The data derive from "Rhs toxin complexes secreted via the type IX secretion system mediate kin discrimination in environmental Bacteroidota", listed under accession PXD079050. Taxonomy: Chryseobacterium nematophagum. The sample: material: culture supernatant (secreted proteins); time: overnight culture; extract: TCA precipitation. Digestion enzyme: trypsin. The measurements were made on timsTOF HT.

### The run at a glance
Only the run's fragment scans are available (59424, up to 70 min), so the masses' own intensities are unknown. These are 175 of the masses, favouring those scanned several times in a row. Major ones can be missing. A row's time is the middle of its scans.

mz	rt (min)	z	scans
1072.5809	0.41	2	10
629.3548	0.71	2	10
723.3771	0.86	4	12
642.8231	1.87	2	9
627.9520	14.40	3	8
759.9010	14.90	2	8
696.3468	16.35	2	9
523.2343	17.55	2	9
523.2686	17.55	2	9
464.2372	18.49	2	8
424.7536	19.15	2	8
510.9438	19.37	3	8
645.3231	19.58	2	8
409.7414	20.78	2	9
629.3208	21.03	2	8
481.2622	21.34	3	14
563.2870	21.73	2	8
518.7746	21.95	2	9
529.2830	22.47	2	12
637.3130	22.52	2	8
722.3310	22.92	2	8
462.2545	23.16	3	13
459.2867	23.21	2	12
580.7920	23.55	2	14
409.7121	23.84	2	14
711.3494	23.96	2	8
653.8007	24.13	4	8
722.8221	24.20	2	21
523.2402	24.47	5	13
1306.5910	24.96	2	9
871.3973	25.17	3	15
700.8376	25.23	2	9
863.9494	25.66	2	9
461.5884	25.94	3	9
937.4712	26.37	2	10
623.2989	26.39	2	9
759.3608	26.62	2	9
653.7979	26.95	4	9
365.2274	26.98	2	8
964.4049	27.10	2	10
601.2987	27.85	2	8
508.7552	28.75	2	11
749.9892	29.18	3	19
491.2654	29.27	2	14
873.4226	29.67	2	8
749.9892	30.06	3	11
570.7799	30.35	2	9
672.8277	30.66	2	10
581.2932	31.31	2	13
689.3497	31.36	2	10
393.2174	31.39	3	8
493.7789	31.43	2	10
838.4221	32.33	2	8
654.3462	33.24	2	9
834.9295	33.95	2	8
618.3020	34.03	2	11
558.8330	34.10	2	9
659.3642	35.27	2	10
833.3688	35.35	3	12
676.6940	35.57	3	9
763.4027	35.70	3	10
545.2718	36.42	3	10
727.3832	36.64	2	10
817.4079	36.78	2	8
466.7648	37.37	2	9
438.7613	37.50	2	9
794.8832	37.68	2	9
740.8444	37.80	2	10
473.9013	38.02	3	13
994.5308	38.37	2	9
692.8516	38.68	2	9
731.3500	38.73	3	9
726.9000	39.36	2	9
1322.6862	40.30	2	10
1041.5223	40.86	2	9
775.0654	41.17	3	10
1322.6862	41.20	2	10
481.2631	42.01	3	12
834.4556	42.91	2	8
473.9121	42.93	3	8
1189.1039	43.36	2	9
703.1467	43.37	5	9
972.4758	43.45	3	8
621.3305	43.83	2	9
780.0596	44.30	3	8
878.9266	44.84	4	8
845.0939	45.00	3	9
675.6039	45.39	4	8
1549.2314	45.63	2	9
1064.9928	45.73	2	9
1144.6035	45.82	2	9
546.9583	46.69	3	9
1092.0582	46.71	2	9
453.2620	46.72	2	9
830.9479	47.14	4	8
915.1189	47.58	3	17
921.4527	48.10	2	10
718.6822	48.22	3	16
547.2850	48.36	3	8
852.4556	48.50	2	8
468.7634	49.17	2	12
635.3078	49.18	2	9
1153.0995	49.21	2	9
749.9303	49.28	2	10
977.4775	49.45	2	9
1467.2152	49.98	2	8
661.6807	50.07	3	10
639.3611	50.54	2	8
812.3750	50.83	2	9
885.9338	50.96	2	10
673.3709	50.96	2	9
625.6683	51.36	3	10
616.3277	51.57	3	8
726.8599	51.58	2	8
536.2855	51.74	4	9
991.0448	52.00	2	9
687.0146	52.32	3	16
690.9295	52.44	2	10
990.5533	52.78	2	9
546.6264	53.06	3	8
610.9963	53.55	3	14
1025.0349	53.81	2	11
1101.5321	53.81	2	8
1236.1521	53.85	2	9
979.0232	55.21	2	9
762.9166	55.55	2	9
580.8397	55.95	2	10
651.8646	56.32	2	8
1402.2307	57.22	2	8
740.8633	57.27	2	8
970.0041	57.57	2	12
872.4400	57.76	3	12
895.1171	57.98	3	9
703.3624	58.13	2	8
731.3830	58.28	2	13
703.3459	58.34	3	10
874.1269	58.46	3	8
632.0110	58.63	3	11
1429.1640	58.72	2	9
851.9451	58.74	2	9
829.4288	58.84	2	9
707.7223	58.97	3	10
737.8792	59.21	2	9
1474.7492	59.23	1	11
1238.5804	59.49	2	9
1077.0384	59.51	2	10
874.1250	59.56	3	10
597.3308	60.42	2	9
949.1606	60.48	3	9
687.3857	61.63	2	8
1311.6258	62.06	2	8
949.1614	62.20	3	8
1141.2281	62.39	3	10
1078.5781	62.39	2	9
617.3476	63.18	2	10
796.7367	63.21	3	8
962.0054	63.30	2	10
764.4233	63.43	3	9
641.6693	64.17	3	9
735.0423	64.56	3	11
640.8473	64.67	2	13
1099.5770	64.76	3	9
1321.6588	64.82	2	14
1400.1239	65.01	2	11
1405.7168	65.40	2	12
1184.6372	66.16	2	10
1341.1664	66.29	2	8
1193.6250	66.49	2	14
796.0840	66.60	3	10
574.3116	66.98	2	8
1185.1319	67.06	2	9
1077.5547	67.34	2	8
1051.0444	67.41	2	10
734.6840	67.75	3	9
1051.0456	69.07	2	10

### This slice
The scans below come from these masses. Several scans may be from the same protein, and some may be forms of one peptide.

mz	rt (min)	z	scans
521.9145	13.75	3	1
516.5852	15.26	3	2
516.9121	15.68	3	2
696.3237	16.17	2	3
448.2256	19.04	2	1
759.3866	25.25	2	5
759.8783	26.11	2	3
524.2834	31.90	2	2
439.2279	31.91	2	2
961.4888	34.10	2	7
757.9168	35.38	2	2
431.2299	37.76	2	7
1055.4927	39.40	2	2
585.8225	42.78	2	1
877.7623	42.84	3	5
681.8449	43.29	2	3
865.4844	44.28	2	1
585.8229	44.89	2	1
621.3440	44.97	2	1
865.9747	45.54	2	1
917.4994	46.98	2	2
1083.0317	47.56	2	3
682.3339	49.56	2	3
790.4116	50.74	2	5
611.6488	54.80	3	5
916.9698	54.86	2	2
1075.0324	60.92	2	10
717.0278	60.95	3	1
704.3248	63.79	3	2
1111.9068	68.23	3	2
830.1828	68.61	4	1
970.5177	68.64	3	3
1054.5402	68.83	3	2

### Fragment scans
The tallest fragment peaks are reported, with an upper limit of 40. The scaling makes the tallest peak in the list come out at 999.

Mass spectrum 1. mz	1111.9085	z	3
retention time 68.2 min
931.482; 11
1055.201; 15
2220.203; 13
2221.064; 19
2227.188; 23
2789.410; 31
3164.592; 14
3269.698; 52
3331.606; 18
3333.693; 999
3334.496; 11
Peak annotations: y27^3+ = 1055.201, prec = 3333.693
Sequence: AVIM[+15.9949]EPIMKLEVVTPEEYMGDIVGDLNRR (30%); else AVIMEPIM[+15.9949]KLEVVTPEEYMGDIVGDLNRR (15%); else AVIMEPIMKLEVVTPEEYM[+15.9949]GDIVGDLNRR (15%)
The doubt is over which residue is modified.
From: Elongation factor G (fusA, A0A3M7LG00), if the peptide is right

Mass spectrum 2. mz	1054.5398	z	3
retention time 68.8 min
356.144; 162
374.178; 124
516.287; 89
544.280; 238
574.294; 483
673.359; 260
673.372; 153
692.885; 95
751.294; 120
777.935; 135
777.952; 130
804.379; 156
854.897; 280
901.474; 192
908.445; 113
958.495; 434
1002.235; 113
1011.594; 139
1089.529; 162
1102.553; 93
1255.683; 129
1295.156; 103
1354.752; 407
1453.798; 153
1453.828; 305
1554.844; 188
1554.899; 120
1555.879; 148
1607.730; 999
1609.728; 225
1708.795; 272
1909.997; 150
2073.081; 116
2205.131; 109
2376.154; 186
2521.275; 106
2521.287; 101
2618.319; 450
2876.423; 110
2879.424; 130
Peak annotations: y5 = 574.294, y6 +V = 673.359, y8 +DI = 901.474, y9 +G = 958.495, y10 +M = 1089.529, y14 = 1607.730, y14^2+ = 804.379, y15 +T = 1708.795, y15^2+ = 854.897, y22 = 2521.275, y23 +P = 2618.319, b5 = 544.280, b11 = 1255.683, b12 +V = 1354.752, b13 +V = 1453.828, b14 +T = 1554.844, b14^2+ = 777.935, b17 +PEE = 1909.997, b18 +Y = 2073.081, b19^2+ +M = 1102.553, b21 +GD = 2376.154, a5 = 516.287, internal PEE = 356.144
Sequence: AVIMEPIMKLEVVTPEEYMGDIVGDLNR (90%)
From: Elongation factor G (fusA, A0A3M7LG00)

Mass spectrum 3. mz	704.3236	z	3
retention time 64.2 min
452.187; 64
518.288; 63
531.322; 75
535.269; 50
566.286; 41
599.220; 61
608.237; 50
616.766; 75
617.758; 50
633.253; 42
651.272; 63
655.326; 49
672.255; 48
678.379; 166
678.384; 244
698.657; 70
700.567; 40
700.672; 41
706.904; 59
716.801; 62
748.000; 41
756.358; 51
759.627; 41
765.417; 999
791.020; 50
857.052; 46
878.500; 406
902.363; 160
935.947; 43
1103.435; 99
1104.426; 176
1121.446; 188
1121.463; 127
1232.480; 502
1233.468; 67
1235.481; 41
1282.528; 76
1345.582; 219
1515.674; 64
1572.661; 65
Peak annotations: y5 = 531.322, y6 +F = 678.384, y7 +S = 765.417, y8 +L = 878.500, b8 = 902.363, b10 +SD = 1104.426, b11 +Q = 1232.480, b12 +L = 1345.582, b13^2+ +S = 716.801, b11-17^2+ = 608.237
Sequence: DGSYHQVDSDQLSFELAAK with an M+1 precursor (65%); else DGSYHQVDSDQ[+0.9840]LSFELAAK (25%)
The 1 Da shift has two readings: isotope or deamidation.
From: Elongation factor G (fusA, A0A3M7LG00)

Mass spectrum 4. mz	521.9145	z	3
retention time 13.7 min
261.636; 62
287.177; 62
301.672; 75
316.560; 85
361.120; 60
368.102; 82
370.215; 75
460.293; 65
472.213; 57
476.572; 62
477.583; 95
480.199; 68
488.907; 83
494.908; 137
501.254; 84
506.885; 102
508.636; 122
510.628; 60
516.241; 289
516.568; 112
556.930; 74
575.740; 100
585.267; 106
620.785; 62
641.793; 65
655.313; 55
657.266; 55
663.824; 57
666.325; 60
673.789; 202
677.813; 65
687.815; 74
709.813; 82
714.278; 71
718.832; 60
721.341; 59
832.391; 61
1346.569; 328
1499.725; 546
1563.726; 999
Peak annotations: y5^2+ = 301.672, y7 +DD = 832.391, y10^2+ +NGM[+15.9949] = 575.740, b12 = 1346.569, b12^2+ = 673.789, a3 = 287.177, prec-17^3+ = 516.241
Sequence: RGTVNGM[+15.9949]DDRNNAK (90%)
From: Elongation factor G (fusA, A0A3M7LG00)

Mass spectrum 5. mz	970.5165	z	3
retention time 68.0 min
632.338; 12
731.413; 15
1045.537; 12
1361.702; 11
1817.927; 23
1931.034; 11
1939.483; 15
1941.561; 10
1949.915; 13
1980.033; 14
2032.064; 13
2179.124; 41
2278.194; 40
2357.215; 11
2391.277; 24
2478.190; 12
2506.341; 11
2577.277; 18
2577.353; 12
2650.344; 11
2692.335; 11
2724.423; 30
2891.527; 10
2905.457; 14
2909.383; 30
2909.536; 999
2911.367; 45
Peak annotations: y17 = 1817.927, y18 +I = 1931.034, y19 +T = 2032.064, y20 +F = 2179.124, y21 +V = 2278.194, y22 +I = 2391.277, y23 +D = 2506.341, y24 +A = 2577.353, y25 +F = 2724.423, b6 = 632.338, b7 +V = 731.413, b25 = 2650.344, y9-17 = 1045.537, prec = 2909.536
Sequence: GKFADIVFTIGPADEGKTGLEFINEIK (90%)
From: Elongation factor G (fusA, A0A3M7LG00)

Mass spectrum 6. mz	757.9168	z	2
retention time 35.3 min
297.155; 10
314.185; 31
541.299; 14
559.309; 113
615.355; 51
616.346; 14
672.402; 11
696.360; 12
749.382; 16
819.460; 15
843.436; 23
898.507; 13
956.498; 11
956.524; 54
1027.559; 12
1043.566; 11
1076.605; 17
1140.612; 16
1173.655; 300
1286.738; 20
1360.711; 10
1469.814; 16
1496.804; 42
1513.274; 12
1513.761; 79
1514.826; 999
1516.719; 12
Peak annotations: y5 = 559.309, y6 +I = 672.402, y7 +F = 819.460, y9 +KE = 1076.605, y10 +P = 1173.655, y11 +I = 1286.738, b7 = 696.360, b8 +F = 843.436, b9 +I = 956.524, b11 +PS = 1140.612, y5-18 = 541.299, prec = 1514.826, internal PKEFI = 615.355
Sequence: GGNIPKEFIPSVEK (99%)
From: Elongation factor G (fusA, A0A3M7LG00)

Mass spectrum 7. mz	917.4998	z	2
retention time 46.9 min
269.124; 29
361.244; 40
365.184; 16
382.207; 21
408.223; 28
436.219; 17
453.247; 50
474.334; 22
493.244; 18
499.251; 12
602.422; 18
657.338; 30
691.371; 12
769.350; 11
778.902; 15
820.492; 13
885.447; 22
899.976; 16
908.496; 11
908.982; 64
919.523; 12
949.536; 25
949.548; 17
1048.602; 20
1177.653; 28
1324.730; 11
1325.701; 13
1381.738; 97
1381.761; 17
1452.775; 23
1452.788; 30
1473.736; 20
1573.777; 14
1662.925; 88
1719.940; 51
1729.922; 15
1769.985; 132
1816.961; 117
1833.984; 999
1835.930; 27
Peak annotations: y3 +TLK = 361.244, y4 +I = 474.334, y5 +K = 602.422, y7 +AM[+15.9949] = 820.492, y8 +E = 949.536, y9 +V = 1048.602, y10 +E = 1177.653, y11 +F = 1324.730, y12 +G = 1381.738, y12^2+ = 691.371, y13 +A = 1452.775, y15 +PL = 1662.925, y16 +G = 1719.940, b3 +NGP = 269.124, b4 +L = 382.207, b5 +A = 453.247, b7 +GF = 657.338, b9 +EV = 885.447, b14 = 1473.736, b4-17 = 365.184, b5-17 = 436.219, b6-17 = 493.244, b8-17 = 769.350, b15-18^2+ = 778.902, prec-18^2+ = 908.496, prec-17^2+ = 908.982, prec = 1833.984
Sequence: NGPLAGFEVEAM[+15.9949]KITLK (99%)
From: Elongation factor G (fusA, A0A3M7LG00)

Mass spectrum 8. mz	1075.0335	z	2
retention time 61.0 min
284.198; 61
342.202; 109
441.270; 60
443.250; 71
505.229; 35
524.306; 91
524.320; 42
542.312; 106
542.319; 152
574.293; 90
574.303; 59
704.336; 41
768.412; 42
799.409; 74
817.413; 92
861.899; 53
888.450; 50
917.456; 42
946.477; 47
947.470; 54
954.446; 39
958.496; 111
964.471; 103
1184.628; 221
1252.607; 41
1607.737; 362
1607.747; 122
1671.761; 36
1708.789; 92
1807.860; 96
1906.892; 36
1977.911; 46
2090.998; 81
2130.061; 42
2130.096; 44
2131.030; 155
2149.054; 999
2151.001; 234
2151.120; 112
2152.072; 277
Against scan 2, this peptide measures about 1012.55 Da lighter. Shared peaks include that scan's y5, y9, y14 and y15. Shifted by that mass: that scan's b12 to 342.202 (b3 here).
Peak annotations: y5 = 574.293, y9 = 958.496, y11 +YM = 1252.607, y14 +PEE = 1607.737, y15 +T = 1708.789, y16 +V = 1807.860, b3 +LEV = 342.202, b4 +V = 441.270, b5 +T = 542.319, b7 +PE = 768.412, b5-18 = 524.306, prec = 2149.054
Sequence: LEVVTPEEYMGDIVGDLNR (90%)
From: Elongation factor G (fusA, A0A3M7LG00)

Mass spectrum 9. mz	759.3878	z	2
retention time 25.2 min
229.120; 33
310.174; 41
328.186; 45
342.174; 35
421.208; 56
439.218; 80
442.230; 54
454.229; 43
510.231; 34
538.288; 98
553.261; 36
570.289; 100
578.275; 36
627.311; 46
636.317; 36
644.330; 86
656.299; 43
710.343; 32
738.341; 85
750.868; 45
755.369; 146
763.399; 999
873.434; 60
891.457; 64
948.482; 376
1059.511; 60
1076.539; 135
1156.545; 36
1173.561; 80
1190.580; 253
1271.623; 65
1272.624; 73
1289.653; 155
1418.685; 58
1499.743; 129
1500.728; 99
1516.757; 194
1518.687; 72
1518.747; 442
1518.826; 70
Peak annotations: y2 +YK = 310.174, y3 +E = 439.218, y4 +V = 538.288, y6 +PQ = 763.399, y7 +Q = 891.457, y8 +G = 948.482, y9 +Q = 1076.539, y10 +N = 1190.580, y11 +V = 1289.653, y12 +E = 1418.685, b2 +VE = 229.120, b3 +V = 328.186, b4 +N = 442.230, b5 +Q = 570.289, b6 +G = 627.311, b7 +Q = 755.369, y3-18 = 421.208, y9-17 = 1059.511, y10-17 = 1173.561, y11-17 = 1272.624, y11-18^2+ = 636.317, b5-17 = 553.261, b7-17 = 738.341, prec-17^2+ = 750.868, internal PQVE = 454.229
Sequence: VEVNQGQPQVEYK (99%)
From: Elongation factor G (fusA, A0A3M7LG00)

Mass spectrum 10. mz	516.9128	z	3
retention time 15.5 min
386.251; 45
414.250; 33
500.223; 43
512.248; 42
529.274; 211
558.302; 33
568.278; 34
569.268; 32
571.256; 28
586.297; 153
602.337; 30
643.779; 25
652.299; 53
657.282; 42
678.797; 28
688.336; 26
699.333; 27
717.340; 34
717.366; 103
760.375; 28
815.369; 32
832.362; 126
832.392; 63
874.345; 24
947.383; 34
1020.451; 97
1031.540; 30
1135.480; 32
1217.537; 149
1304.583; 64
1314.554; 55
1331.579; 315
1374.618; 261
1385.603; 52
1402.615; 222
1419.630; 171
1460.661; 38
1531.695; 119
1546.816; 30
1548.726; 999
Peak annotations: y5 = 602.337, y6 +D = 717.366, y7 +D = 832.392, y9 +GM = 1020.451, y10 +N[+0.9840] = 1135.480, b4 = 414.250, b5 +N[+0.9840] = 529.274, b6 +G = 586.297, b7 +M = 717.340, b8 +D = 832.362, b9 +D = 947.383, b11 +RN = 1217.537, b12 +N = 1331.579, b13 +A = 1402.615, y7-17 = 815.369, y13-18 = 1374.618, b5-17 = 512.248, b6-18 = 568.278, b6-17 = 569.268, b7-18 = 699.333, b12-17 = 1314.554, b12-18^2+ = 657.282, b13-17 = 1385.603, a4 = 386.251, a6 = 558.302, prec = 1548.726, internal DRNN = 500.223
Sequence: RGTVN[+0.9840]GMDDRNNAK (99%)
From: Elongation factor G (fusA, A0A3M7LG00)

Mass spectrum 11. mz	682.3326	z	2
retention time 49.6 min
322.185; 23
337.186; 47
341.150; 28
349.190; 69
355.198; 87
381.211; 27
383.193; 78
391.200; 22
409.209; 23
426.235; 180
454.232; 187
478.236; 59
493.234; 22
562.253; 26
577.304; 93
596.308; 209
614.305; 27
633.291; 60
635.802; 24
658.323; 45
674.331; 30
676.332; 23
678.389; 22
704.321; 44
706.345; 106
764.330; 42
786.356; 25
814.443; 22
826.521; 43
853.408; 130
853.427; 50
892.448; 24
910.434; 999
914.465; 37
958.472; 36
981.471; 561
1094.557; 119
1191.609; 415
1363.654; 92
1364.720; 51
Peak annotations: y3 +AMK = 349.190, y4 +E = 478.236, y5 +V = 577.304, y6 +E = 706.345, y7 +F = 853.408, y8 +G = 910.434, y9 +A = 981.471, y10 +L = 1094.557, y11 +P = 1191.609, y11^2+ = 596.308, b4 = 383.193, b5 +A = 454.232, b7 +GF = 658.323, a4 = 355.198, a5 = 426.235, prec = 1363.654
Sequence: N[+0.9840]GPLAGFEVEAMK (95%)
From: Elongation factor G (fusA, A0A3M7LG00)

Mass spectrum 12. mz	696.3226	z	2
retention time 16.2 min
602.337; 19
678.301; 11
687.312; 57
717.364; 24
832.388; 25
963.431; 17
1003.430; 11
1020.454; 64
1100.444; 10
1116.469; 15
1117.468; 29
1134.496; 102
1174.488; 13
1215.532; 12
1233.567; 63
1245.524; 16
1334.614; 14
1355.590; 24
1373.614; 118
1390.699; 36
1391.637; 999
Compared with scan 10, the neutral mass is about 157.09 Da lighter. Recurring here: that scan's y5, y6, y7 and y9. Moved by the same mass: that scan's b12 to 1174.488 (b11 here), b13 to 1245.524 (b12 here).
Peak annotations: y5 = 602.337, y6 +D = 717.364, y7 +D = 832.388, y8 +M = 963.431, y9 +G = 1020.454, y10 +N = 1134.496, y11 +V = 1233.567, y12 +T = 1334.614, b11 = 1174.488, b12 +A = 1245.524, y9-17 = 1003.430, y10-17 = 1117.468, prec-18^2+ = 687.312, prec = 1391.637
Sequence: GTVNGMDDRNNAK (99%)
From: Elongation factor G (fusA, A0A3M7LG00)

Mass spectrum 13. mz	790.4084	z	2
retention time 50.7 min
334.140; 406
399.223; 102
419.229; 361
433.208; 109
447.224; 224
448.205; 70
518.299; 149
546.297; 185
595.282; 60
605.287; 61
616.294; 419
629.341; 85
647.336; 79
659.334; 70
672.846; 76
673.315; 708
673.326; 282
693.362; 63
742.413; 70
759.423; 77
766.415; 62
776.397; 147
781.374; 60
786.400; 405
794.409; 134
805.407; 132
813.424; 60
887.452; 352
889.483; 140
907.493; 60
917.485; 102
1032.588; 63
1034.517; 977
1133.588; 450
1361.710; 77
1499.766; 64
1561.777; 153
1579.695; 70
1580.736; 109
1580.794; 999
Peak annotations: y4 = 448.205, y6 +PA = 616.294, y7 +G = 673.315, y8 +I = 786.400, y9 +T = 887.452, y10 +F = 1034.517, y11 +V = 1133.588, b3 +FAD = 334.140, b4 +I = 447.224, b5 +V = 546.297, b6 +F = 693.362, b7 +T = 794.409, b8 +I = 907.493, b7-18 = 776.397, b8-18 = 889.483, a4 = 419.229, a5 = 518.299, a7 = 766.415, internal ADIV = 399.223
Sequence: FADIVFTIGPADEGK (99%)
From: Elongation factor G (fusA, A0A3M7LG00)

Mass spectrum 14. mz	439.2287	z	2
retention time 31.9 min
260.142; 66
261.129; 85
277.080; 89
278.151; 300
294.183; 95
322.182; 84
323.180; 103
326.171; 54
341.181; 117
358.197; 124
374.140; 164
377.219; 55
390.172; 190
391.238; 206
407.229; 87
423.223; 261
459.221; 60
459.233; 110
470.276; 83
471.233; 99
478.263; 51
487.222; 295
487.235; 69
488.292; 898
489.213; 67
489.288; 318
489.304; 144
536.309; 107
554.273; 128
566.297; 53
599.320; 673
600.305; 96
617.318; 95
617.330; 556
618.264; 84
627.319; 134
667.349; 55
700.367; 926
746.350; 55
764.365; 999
Peak annotations: y2 +MK = 278.151, y3 +I = 391.238, y4 +P = 488.292, y5 +E = 617.330, y6 +M[+15.9949] = 764.365, b2 +IM[+15.9949] = 261.129, b3 +E = 390.172, b4 +P = 487.222, b5 +I = 600.305, y2-18 = 260.142, y4-18 = 470.276, y5-18 = 599.320, y6-64 = 700.367, y6-18 = 746.350, b3-64 = 326.171, b4-64 = 423.223, b5-64 = 536.309, b6-64 = 667.349, prec-64^2+ = 407.229, internal M[+15.9949]EP = 374.140
Sequence: IM[+15.9949]EPIMK (98%)
From: Elongation factor G (fusA, A0A3M7LG00)

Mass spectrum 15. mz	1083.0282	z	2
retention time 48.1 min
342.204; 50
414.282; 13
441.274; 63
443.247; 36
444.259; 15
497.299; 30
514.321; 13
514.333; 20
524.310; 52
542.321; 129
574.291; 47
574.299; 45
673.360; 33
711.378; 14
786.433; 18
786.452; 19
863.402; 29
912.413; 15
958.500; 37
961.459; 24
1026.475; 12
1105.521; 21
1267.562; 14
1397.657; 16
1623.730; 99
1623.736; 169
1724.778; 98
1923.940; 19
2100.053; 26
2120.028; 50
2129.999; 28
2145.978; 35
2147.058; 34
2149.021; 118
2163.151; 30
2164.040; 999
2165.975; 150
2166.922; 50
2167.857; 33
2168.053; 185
Against scan 8, this peptide measures about 15.99 Da heavier. Recurring here: that scan's b3, b4, b5, y5 and y9. Moved by the same mass: that scan's y14 to 1623.730, y15 to 1724.778.
Peak annotations: y5 = 574.291, y6 +V = 673.360, y7 +I = 786.452, y9 +GD = 958.500, y10 +M[+15.9949] = 1105.521, y12 +EY = 1397.657, y14 +PE = 1623.730, y15 +T = 1724.778, y16^2+ +V = 912.413, y18^2+ +EV = 1026.475, b3 +LEV = 342.204, b4 +V = 441.274, b5 +T = 542.321, b5-18 = 524.310, a5 = 514.321
Sequence: LEVVTPEEYM[+15.9949]GDIVGDLNR (99%)
From: Elongation factor G (fusA, A0A3M7LG00)

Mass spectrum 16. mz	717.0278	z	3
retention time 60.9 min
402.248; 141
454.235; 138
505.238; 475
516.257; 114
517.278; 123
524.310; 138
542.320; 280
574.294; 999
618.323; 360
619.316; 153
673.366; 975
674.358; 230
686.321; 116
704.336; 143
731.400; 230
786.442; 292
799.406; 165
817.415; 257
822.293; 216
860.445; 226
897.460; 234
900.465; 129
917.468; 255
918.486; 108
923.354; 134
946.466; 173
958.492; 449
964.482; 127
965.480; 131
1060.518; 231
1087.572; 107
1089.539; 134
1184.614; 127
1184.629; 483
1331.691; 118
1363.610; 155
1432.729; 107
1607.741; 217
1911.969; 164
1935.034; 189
Same neutral mass as scan 8, in a different charge state and at about the same time. The peaks in common include that scan's b5, y5, y9 and y14.
Peak annotations: y3 +LNR = 402.248, y4 +D = 517.278, y5 +G = 574.294, y6 +V = 673.366, y7 +I = 786.442, y9 +GD = 958.492, y10 +M = 1089.539, y14 = 1607.741, b5 = 542.320, b8 +PEE = 897.460, b9 +Y = 1060.518, b12 +MGD = 1363.610, b5-18 = 524.310
Sequence: LEVVTPEEYMGDIVGDLNR (99%)
From: Elongation factor G (fusA, A0A3M7LG00)

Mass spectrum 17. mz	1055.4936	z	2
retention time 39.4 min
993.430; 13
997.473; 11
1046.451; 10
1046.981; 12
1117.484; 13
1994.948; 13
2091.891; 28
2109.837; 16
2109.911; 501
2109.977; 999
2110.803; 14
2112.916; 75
Peak annotations: y18 = 1994.948, prec-17^2+ = 1046.981, prec = 2109.977
Sequence: DGSYHQVDSDQLSFELAAK (60%)
From: Elongation factor G (fusA, A0A3M7LG00), if the peptide is right

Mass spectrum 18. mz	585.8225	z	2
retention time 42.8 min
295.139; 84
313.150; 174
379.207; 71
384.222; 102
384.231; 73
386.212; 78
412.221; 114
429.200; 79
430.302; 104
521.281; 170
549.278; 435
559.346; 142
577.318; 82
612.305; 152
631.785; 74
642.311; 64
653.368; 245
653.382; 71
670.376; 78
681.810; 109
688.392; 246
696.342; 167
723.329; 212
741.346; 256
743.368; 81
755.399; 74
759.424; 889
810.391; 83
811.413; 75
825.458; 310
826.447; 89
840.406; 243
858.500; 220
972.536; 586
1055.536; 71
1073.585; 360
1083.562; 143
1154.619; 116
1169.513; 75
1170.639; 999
Peak annotations: y4 = 430.302, y5 +E = 559.346, y6 +E = 688.392, y7 +A = 759.424, y8 +V = 858.500, y9 +N = 972.536, y10 +T = 1073.585, b3 +PTN = 313.150, b4 +V = 412.221, b6 +AE = 612.305, b7 +E = 741.346, b8 +V = 840.406, y6-18 = 670.376, b3-18 = 295.139, b7-18 = 723.329, a4 = 384.222, prec-17^2+ = 577.318, prec = 1170.639, internal VAEE = 429.200
Sequence: PTNVAEEVIAK (99%)
From: Elongation factor G (fusA, A0A3M7LG00)

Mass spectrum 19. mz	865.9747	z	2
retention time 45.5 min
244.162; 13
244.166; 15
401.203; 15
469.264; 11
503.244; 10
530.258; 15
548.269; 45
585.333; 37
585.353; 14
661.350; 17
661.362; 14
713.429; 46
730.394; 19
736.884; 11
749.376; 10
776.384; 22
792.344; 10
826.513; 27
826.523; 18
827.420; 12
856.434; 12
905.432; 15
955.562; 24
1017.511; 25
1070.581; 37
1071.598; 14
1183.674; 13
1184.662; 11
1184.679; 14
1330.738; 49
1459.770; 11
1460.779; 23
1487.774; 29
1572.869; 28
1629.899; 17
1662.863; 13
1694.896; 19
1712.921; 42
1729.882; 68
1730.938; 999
Peak annotations: y2 +PK = 244.166, y6 = 585.333, y7 +K = 713.429, y8 +I = 826.513, y9 +E = 955.562, y10 +N[+0.9840] = 1070.581, y11 +I = 1183.674, y12 +F = 1330.738, y13 +E = 1459.770, y13^2+ = 730.394, y14 +L = 1572.869, y15 +G = 1629.899, b4 = 401.203, b5 +F = 548.269, b6 +I = 661.350, b7 +N[+0.9840] = 776.384, b8 +E = 905.432, b14 = 1487.774, b5-18 = 530.258, prec = 1730.938, y11 isotope = 1184.679
Sequence: TGLEFIN[+0.9840]EIKGGNIPK (99%)
From: Elongation factor G (fusA, A0A3M7LG00)

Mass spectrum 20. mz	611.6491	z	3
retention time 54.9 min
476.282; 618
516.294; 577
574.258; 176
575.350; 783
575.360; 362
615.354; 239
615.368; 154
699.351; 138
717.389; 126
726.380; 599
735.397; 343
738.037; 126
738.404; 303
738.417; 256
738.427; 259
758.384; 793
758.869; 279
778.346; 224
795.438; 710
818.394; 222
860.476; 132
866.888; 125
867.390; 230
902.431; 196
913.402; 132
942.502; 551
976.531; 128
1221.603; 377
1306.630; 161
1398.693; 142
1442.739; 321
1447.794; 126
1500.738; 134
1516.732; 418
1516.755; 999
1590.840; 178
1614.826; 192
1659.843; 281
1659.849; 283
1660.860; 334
Peak annotations: y4 = 476.282, y5 +V = 575.350, y6 +Y = 738.417, y7 +G = 795.438, y8 +F = 942.502, y13^2+ = 758.384, y14 +V = 1614.826, b6 = 615.354, b7-18 = 726.380, internal PLSEM[+15.9949] = 574.258
Sequence: AFVPLSEM[+15.9949]FGYVTSLR (99%)
From: Elongation factor G (fusA, A0A3M7LG00)

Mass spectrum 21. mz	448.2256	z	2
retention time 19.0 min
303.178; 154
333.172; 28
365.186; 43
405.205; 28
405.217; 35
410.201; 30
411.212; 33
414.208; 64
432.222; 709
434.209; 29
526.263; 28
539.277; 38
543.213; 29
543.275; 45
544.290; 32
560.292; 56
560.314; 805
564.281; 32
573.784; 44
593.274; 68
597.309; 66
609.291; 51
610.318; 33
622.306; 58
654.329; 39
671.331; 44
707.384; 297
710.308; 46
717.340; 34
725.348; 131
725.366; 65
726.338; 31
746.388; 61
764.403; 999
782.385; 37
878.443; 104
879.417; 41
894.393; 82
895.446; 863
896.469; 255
Peak annotations: y3 +AGR = 303.178, y4 +E = 432.222, y5 +K = 560.314, y6 +F = 707.384, y7 +G = 764.403, b5 = 593.274, y4-18 = 414.208, y7-18 = 746.388, prec = 895.446
Sequence: MGFKEAGR (99%)
From: Elongation factor G (fusA, A0A3M7LG00)

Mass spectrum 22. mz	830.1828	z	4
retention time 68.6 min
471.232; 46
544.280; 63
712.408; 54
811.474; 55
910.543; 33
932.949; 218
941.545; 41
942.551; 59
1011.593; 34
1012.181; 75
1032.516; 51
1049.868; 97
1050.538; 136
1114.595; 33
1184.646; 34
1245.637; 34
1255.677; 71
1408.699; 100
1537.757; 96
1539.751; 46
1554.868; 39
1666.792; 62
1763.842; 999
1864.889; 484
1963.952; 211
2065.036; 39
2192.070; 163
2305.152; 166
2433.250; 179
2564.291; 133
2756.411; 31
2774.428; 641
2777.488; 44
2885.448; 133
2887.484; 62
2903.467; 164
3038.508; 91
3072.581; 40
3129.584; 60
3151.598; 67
Compared with scan 2, the neutral mass is about 156.10 Da heavier. The peaks in common include that scan's b5, b11 and b14. Moved by the same mass, divided by the ion's charge: that scan's y9 to 1114.595 (y10 here), y10 to 1245.637 (y11 here), y14 to 1763.842 (y15 here), y15 to 1864.889 (y16 here), y15^2+ to 932.949 (y16^2+ here).
Peak annotations: y8 = 942.551, y10 +GD = 1114.595, y11 +M = 1245.637, y12 +Y = 1408.699, y13 +E = 1537.757, y14 +E = 1666.792, y15 +P = 1763.842, y16 +T = 1864.889, y16^2+ = 932.949, y17 +V = 1963.952, y19 +EV = 2192.070, y20 +L = 2305.152, y21 +K = 2433.250, y22 +M = 2564.291, y24 +PI = 2774.428, y25 +E = 2903.467, y26^3+ +M = 1012.181, y27^3+ +I = 1049.868, b5 = 544.280, b11 = 1255.677, b14 +VVT = 1554.868, y24-18 = 2756.411, y25-18 = 2885.448, y27-18 = 3129.584, internal PIMKLE = 712.408
Sequence: AVIMEPIMKLEVVTPEEYMGDIVGDLNRR (99%)
From: Elongation factor G (fusA, A0A3M7LG00)

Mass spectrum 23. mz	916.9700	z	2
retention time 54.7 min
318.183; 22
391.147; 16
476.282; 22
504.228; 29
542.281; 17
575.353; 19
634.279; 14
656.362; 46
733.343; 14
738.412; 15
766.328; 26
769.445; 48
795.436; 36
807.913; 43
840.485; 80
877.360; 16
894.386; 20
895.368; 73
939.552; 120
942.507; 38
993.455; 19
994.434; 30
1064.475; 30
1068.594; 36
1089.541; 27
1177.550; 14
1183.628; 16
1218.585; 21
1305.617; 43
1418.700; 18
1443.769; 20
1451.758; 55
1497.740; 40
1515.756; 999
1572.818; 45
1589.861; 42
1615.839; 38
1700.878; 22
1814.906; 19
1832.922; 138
Same neutral mass as scan 20, in a different charge state and at about the same time. Recurring here: that scan's y4, y5, y6, y7 and y8.
Peak annotations: y4 = 476.282, y5 +V = 575.353, y6 +Y = 738.412, y7 +G = 795.436, y8 +F = 942.507, y9 +M[+15.9949] = 1089.541, y10 +E = 1218.585, y11 +S = 1305.617, y12 +L = 1418.700, y13 +P = 1515.756, y14^2+ +V = 807.913, b3 +AFV = 318.183, y13-64 = 1451.758, y13-18 = 1497.740, prec = 1832.922
Sequence: AFVPLSEM[+15.9949]FGYVTSLR (99%)
From: Elongation factor G (fusA, A0A3M7LG00)

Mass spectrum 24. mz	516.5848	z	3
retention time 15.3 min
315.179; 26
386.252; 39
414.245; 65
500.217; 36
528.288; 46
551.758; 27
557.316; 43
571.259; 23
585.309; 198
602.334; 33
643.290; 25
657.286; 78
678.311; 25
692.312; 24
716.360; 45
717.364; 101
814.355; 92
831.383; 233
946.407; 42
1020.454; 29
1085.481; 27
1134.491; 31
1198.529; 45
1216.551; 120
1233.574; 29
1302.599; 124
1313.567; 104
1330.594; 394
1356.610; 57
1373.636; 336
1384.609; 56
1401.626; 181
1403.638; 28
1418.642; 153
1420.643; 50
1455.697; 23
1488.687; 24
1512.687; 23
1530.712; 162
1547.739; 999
Against scan 10, this peptide measures about 0.98 Da lighter. Shared peaks include scan 10's b4, y5, y6 and y9. Shifted by that mass: scan 10's b5 to 528.288, b6 to 585.309, b7 to 716.360, b8 to 831.383, b9 to 946.407.
Peak annotations: y5 = 602.334, y6 +D = 717.364, y9 +GMD = 1020.454, y10 +N = 1134.491, y11 +V = 1233.574, b3 +RGT = 315.179, b4 +V = 414.245, b5 +N = 528.288, b6 +G = 585.309, b7 +M = 716.360, b8 +D = 831.383, b9 +D = 946.407, b10^2+ +R = 551.758, b11 +N = 1216.551, b12 +N = 1330.594, b13 +A = 1401.626, y13-18 = 1373.636, b8-17 = 814.355, b10-17 = 1085.481, b11-18 = 1198.529, b12-17 = 1313.567, b12-17^2+ = 657.286, b13-17 = 1384.609, b13-18^2+ = 692.312, a4 = 386.252, a6 = 557.316, a12 = 1302.599, prec = 1547.739
Sequence: RGTVNGMDDRNNAK (99%)
From: Elongation factor G (fusA, A0A3M7LG00)

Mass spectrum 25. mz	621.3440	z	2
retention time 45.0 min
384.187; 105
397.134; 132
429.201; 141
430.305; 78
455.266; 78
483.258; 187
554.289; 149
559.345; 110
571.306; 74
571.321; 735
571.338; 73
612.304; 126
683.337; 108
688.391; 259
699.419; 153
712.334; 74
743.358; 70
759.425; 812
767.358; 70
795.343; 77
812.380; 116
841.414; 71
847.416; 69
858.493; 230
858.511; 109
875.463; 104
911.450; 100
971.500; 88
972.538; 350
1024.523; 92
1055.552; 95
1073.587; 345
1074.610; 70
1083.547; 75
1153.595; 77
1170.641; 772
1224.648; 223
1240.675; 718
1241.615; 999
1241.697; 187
Compared with scan 18, this peptide measures about 71.04 Da heavier. Recurring here: that scan's y4, y5, y6, y7, y8, y9 and y10. Moved by the same mass: that scan's b3 to 384.187 (b4 here), b4 to 483.258 (b5 here), b6 to 683.337 (b7 here), b7 to 812.380 (b8 here), b8 to 911.450 (b9 here).
Peak annotations: y4 = 430.305, y5 +E = 559.345, y6 +E = 688.391, y7 +A = 759.425, y8 +V = 858.493, y9 +N = 972.538, y10 +T = 1073.587, y11 +P = 1170.641, b4 = 384.187, b5 +V = 483.258, b6 +A = 554.289, b7 +E = 683.337, b8 +E = 812.380, b9 +V = 911.450, b10 +I = 1024.523, internal VAEE = 429.201, internal PTNVAE = 612.304
Sequence: APTNVAEEVIAK (99%)
From: Elongation factor G (fusA, A0A3M7LG00)

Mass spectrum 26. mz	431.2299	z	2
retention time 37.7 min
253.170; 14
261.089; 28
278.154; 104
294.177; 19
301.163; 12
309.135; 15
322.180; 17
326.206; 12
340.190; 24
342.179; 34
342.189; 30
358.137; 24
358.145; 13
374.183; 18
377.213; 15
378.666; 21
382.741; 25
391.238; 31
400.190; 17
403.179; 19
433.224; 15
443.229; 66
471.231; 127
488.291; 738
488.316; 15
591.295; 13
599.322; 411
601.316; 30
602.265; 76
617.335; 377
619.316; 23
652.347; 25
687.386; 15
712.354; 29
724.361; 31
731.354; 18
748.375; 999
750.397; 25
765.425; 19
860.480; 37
Compared with scan 14, the neutral mass is about 16.00 Da lighter. Recurring here: scan 14's y2, y3, y4 and y5. Shifted by that mass: that scan's b4 to 471.231, y6 to 748.375.
Peak annotations: y2 +MK = 278.154, y3 +I = 391.238, y4 +P = 488.291, y5 +E = 617.335, y6 +M = 748.375, b4 = 471.231, y5-18 = 599.322, y6-17 = 731.354, internal ME = 261.089, internal EPI = 340.190, internal MEP = 358.145
Sequence: IMEPIMK (99%)
From: Elongation factor G (fusA, A0A3M7LG00)

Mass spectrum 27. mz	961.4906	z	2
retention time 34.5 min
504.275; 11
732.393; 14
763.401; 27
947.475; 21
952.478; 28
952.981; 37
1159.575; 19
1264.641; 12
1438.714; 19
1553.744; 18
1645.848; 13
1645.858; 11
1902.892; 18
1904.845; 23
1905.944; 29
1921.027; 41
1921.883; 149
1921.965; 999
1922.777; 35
Relative to scan 9, the neutral mass is about 404.21 Da heavier. Recurring here: scan 9's y6. Shifted by that mass: scan 9's b3 to 732.393 (b6 here), b7 to 1159.575 (b10 here).
Peak annotations: y6 = 763.401, y14 = 1645.858, b4 = 504.275, b6 +EV = 732.393, b10 = 1159.575, prec-18^2+ = 952.478, prec-17^2+ = 952.981, prec = 1921.965
Sequence: EFKVEVNQGQPQVEYK (90%)
From: Elongation factor G (fusA, A0A3M7LG00)

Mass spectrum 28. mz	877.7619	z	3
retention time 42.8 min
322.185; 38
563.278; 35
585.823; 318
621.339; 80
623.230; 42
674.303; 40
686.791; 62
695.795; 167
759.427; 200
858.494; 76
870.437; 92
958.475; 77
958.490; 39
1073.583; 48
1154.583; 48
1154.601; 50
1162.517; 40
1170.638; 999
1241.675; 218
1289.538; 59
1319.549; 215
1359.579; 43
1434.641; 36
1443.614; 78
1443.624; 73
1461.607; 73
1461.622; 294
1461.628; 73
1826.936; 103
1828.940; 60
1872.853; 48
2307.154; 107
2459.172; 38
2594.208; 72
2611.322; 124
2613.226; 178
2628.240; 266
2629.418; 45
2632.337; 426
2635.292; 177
Against scan 25, this peptide measures about 1389.59 Da heavier. The peaks in common include that scan's y7, y8, y10 and y11.
Peak annotations: y7 = 759.427, y8 +V = 858.494, y10 +TN = 1073.583, y11 +P = 1170.638, y11^2+ = 585.823, y12 +A = 1241.675, y12^2+ = 621.339, y22 = 2459.172, b6 = 623.230, b11 = 1319.549, b12^2+ +A = 695.795, b13 +A = 1461.622, b12-18^2+ = 686.791, b13-18 = 1443.614
Sequence: ATSSM[+15.9949]EFEKYEAAPTNVAEEVIAK (90%)
From: Elongation factor G (fusA, A0A3M7LG00)

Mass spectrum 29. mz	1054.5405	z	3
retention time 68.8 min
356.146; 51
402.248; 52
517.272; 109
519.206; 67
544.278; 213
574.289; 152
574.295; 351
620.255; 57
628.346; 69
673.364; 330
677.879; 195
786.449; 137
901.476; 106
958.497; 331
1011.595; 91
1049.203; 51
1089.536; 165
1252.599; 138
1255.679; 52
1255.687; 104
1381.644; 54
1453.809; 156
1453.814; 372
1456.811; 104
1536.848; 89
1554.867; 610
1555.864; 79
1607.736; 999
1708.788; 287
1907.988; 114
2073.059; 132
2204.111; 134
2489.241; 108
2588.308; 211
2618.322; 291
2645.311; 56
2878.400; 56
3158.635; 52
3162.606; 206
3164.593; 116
The same precursor as scan 2 and at about the same time. The peaks in common include that scan's y5, y6, y8, y9, y10, y14, y15 and y23.
Peak annotations: y3 +LNR = 402.248, y4 +D = 517.272, y5 +G = 574.295, y6 +V = 673.364, y7 +I = 786.449, y8 +D = 901.476, y9 +G = 958.497, y10 +M = 1089.536, y11 +Y = 1252.599, y12 +E = 1381.644, y14 +PE = 1607.736, y15 +T = 1708.788, y23 = 2618.322, y25 +ME = 2878.400, b5 = 544.278, b11 = 1255.679, b11^2+ = 628.346, b12^2+ +V = 677.879, b13 +V = 1453.814, b14 +T = 1554.867, b18 = 2073.059, b19 +M = 2204.111, b22 +GDI = 2489.241, b23 +V = 2588.308, b24 +G = 2645.311, b14-18 = 1536.848, internal PEE = 356.146, internal PEEY = 519.206, b14 isotope = 1555.864
Sequence: AVIMEPIMKLEVVTPEEYMGDIVGDLNR (99%)
From: Elongation factor G (fusA, A0A3M7LG00)

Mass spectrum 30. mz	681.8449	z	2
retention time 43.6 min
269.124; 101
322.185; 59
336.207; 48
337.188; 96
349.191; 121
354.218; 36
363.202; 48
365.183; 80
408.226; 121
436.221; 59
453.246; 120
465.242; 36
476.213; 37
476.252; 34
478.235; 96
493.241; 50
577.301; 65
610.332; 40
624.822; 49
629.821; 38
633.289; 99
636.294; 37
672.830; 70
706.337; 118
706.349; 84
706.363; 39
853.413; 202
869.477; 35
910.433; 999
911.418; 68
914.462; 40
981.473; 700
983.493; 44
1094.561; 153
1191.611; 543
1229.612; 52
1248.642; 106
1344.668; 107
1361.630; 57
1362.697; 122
Against scan 11, the neutral mass is about 0.98 Da lighter. Shared peaks include scan 11's y4, y5, y6, y7, y8, y9, y10 and y11. Shifted by that mass: that scan's b5 to 453.246.
Peak annotations: y3 +AMK = 349.191, y4 +E = 478.235, y5 +V = 577.301, y6 +E = 706.349, y7 +F = 853.413, y8 +G = 910.433, y9 +A = 981.473, y10 +L = 1094.561, y11 +P = 1191.611, y12 +G = 1248.642, y12^2+ = 624.822, b3 +NGP = 269.124, b5 +LA = 453.246, b4-17 = 365.183, b5-17 = 436.221, b6-17 = 493.241, prec-18^2+ = 672.830
Sequence: NGPLAGFEVEAMK (99%)
From: Elongation factor G (fusA, A0A3M7LG00)

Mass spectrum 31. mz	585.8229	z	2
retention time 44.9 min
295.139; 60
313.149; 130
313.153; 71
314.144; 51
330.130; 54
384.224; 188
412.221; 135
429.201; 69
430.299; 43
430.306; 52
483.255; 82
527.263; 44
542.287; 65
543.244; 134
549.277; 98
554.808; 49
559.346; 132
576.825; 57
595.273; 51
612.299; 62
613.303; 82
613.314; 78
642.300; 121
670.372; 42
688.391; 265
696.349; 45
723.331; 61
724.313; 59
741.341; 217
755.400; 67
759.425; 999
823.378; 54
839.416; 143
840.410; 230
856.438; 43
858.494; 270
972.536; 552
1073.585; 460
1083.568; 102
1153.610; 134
The same precursor as scan 18, but 2 min later. Shared peaks include scan 18's b8, y4, y5, y6, y7, y8, y9 and y10.
Peak annotations: y4 = 430.299, y5 +E = 559.346, y6 +E = 688.391, y7 +A = 759.425, y8 +V = 858.494, y9 +N = 972.536, y10 +T = 1073.585, b3 +PTN = 313.149, b4 +V = 412.221, b5 +A = 483.255, b6 +E = 612.299, b7 +E = 741.341, b8 +V = 840.410, y6-18 = 670.372, b3-18 = 295.139, b6-17 = 595.273, b7-18 = 723.331, b7-17 = 724.313, b8-17 = 823.378, a4 = 384.224, internal AEE = 330.130, internal VAEE = 429.201
Sequence: PTNVAEEVIAK (99%)
From: Elongation factor G (fusA, A0A3M7LG00)

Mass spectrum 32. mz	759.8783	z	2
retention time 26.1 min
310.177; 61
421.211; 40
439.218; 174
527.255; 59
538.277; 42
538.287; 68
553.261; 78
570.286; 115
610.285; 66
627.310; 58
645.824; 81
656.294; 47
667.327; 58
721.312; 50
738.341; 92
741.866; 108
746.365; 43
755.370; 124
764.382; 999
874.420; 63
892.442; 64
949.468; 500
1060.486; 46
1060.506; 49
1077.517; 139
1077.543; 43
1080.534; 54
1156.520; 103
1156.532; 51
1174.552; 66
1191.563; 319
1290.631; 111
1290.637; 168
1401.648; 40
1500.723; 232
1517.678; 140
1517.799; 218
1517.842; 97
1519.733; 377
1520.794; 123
Against scan 9, this peptide measures about 0.98 Da heavier. Recurring here: that scan's b5, b6, b7, y2, y3 and y4. Moved by the same mass: scan 9's y6 to 764.382, y7 to 892.442, y8 to 949.468, y9 to 1077.517, y10 to 1191.563.
Peak annotations: y2 +YK = 310.177, y3 +E = 439.218, y4 +V = 538.287, y5 +Q[+0.9840] = 667.327, y6 +P = 764.382, y7 +Q = 892.442, y8 +G = 949.468, y9 +Q = 1077.517, y10 +N = 1191.563, y11 +V = 1290.631, y11^2+ = 645.824, b5 = 570.286, b6 +G = 627.310, b7 +Q = 755.370, b10 +PQ[+0.9840]V = 1080.534, y3-18 = 421.211, y6-18 = 746.365, y7-18 = 874.420, y9-17 = 1060.486, y10-17 = 1174.552, y12-18 = 1401.648, b5-17 = 553.261, b6-17 = 610.285, b7-17 = 738.341
Sequence: VEVNQGQPQ[+0.9840]VEYK (99%)
From: Elongation factor G (fusA, A0A3M7LG00)

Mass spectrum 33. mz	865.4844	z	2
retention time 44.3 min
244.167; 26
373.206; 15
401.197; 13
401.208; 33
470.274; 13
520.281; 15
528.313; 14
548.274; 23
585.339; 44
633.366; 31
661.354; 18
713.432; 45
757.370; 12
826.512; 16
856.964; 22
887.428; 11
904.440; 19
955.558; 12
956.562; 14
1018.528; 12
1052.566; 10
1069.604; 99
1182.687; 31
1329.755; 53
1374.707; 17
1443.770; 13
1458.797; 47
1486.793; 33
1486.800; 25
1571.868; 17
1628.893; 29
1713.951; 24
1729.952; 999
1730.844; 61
Compared with scan 19, the neutral mass is about 0.98 Da lighter. Recurring here: scan 19's b4, b5, b6, y2, y6, y7, y8 and y9. Shifted by that mass: that scan's b8 to 904.440, b14 to 1486.793, y10 to 1069.604, y11 to 1182.687, y12 to 1329.755.
Peak annotations: y2 +PK = 244.167, y5 +GNI = 528.313, y6 +G = 585.339, y7 +K = 713.432, y8 +I = 826.512, y9 +E = 955.558, y10 +N = 1069.604, y11 +I = 1182.687, y12 +F = 1329.755, y13 +E = 1458.797, y14 +L = 1571.868, y15 +G = 1628.893, b4 = 401.208, b5 +F = 548.274, b6 +I = 661.354, b8 +NE = 904.440, b14 = 1486.793, y10-17 = 1052.566, b8-17 = 887.428, a5 = 520.281, a6 = 633.366, prec-17^2+ = 856.964, prec = 1729.952, y9 isotope = 956.562
Sequence: TGLEFINEIKGGNIPK (99%)
From: Elongation factor G (fusA, A0A3M7LG00)

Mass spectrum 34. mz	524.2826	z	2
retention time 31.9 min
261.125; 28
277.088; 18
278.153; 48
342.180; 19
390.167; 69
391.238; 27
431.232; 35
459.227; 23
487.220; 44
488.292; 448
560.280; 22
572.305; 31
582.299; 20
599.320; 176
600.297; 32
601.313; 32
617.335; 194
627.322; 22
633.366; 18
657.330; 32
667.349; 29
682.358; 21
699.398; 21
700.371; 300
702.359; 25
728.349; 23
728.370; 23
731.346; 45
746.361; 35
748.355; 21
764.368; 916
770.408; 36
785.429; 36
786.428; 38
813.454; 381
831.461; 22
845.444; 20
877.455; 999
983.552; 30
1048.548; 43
Against scan 14, this peptide measures about 170.11 Da heavier. Shared peaks include scan 14's y2, y3, y4, y5 and y6. Shifted by that mass: that scan's b2 to 431.232 (b4 here), b3 to 560.280 (b5 here), b4 to 657.330 (b6 here), b5 to 770.408 (b7 here).
Peak annotations: y2 +MK = 278.153, y3 +I = 391.238, y4 +P = 488.292, y5 +E = 617.335, y6 +M[+15.9949] = 764.368, y7 +I = 877.455, b4 = 431.232, b5 +E = 560.280, b6 +P = 657.330, b7 +I = 770.408, y2-17 = 261.125, y5-18 = 599.320, y6-64 = 700.371, y6-18 = 746.361, y7-64 = 813.454, internal M[+15.9949]E = 277.088, internal IM[+15.9949]E = 390.167, internal IM[+15.9949]EP = 487.220
Sequence: AVIM[+15.9949]EPIMK (99%)
From: Elongation factor G (fusA, A0A3M7LG00)

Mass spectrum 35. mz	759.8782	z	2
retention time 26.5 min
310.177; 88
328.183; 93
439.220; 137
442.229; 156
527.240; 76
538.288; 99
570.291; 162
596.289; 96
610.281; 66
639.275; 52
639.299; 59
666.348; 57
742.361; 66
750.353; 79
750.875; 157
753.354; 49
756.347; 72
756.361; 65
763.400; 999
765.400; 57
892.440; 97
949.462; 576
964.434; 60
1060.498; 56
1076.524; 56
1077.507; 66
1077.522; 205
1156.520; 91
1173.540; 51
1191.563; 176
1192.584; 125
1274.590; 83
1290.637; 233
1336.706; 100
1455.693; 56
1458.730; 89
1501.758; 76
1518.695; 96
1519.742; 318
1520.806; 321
Same precursor as scan 32 and at about the same time. A modification may sit on another residue here, which would move the fragments between the two sites. The peaks in common include that scan's y2, y3, y4, y7, y8, y9, y10 and y11.
Peak annotations: y2 +YK = 310.177, y3 +E = 439.220, y4 +V = 538.288, y5 +Q = 666.348, y6 +P = 763.400, y7 +Q[+0.9840] = 892.440, y8 +G = 949.462, y9 +Q = 1077.522, y10 +N = 1191.563, y10^2+ = 596.289, y11 +V = 1290.637, b3 +VEV = 328.183, b4 +N = 442.229, b5 +Q = 570.291, b7 +GQ[+0.9840] = 756.347, y9-17 = 1060.498, y10-18 = 1173.540, b6-17 = 610.281, b9-17 = 964.434, prec-18^2+ = 750.875
Sequence: VEVNQGQ[+0.9840]PQVEYK (99%)
From: Elongation factor G (fusA, A0A3M7LG00)

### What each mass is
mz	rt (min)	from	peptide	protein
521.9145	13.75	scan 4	RGTVNGM[+15.9949]DDRNNAK	fusA
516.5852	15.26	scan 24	RGTVNGMDDRNNAK	fusA
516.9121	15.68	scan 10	RGTVN[+0.9840]GMDDRNNAK	fusA
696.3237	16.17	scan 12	GTVNGMDDRNNAK	fusA
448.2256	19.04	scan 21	MGFKEAGR	fusA
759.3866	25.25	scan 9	VEVNQGQPQVEYK	fusA
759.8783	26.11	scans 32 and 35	VEVNQGQ[+0.9840]PQVEYK	fusA
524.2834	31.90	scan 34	AVIM[+15.9949]EPIMK	fusA
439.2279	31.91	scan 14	IM[+15.9949]EPIMK	fusA
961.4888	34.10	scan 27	EFKVEVNQGQPQVEYK	fusA
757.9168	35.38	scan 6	GGNIPKEFIPSVEK	fusA
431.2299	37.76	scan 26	IMEPIMK	fusA
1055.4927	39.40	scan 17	DGSYHQVDSDQLSFELAAK (uncertain)	fusA, if the peptide is right
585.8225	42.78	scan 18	PTNVAEEVIAK	fusA
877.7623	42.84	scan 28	ATSSM[+15.9949]EFEKYEAAPTNVAEEVIAK	fusA
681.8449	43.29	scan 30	NGPLAGFEVEAMK	fusA
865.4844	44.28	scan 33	TGLEFINEIKGGNIPK	fusA
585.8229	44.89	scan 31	PTNVAEEVIAK	fusA
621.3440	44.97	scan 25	APTNVAEEVIAK	fusA
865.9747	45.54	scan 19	TGLEFIN[+0.9840]EIKGGNIPK	fusA
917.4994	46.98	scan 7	NGPLAGFEVEAM[+15.9949]KITLK	fusA
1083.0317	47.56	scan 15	LEVVTPEEYM[+15.9949]GDIVGDLNR	fusA
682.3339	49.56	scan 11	N[+0.9840]GPLAGFEVEAMK	fusA
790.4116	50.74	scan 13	FADIVFTIGPADEGK	fusA
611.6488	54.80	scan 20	AFVPLSEM[+15.9949]FGYVTSLR	fusA
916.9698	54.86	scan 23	AFVPLSEM[+15.9949]FGYVTSLR	fusA
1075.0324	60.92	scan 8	LEVVTPEEYMGDIVGDLNR	fusA
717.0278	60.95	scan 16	LEVVTPEEYMGDIVGDLNR	fusA
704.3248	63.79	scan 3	DGSYHQVDSDQLSFELAAK with an M+1 precursor (uncertain)	fusA
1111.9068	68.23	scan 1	AVIM[+15.9949]EPIMKLEVVTPEEYMGDIVGDLNRR (only a guess)	fusA, if the peptide is right
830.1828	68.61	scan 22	AVIMEPIMKLEVVTPEEYMGDIVGDLNRR	fusA
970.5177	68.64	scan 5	GKFADIVFTIGPADEGKTGLEFINEIK	fusA
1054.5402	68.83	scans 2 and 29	AVIMEPIMKLEVVTPEEYMGDIVGDLNR	fusA

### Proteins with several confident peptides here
- Scans 2, 3, 4, 5, 6, 7, 8, 9, 10, 11, 12, 13, 14, 15, 16, 18, 19, 20, 21, 22, 23, 24, 25, 26, 27, 28, 29, 30, 31, 32, 33, 34 and 35: 21 peptides of Elongation factor G (fusA, A0A3M7LG00). These scans cover residues 480-495, 516-556, 564-607, 611-653, 657-672 and 679-702 of its 705 residues. Scans 1 and 17 may belong here too.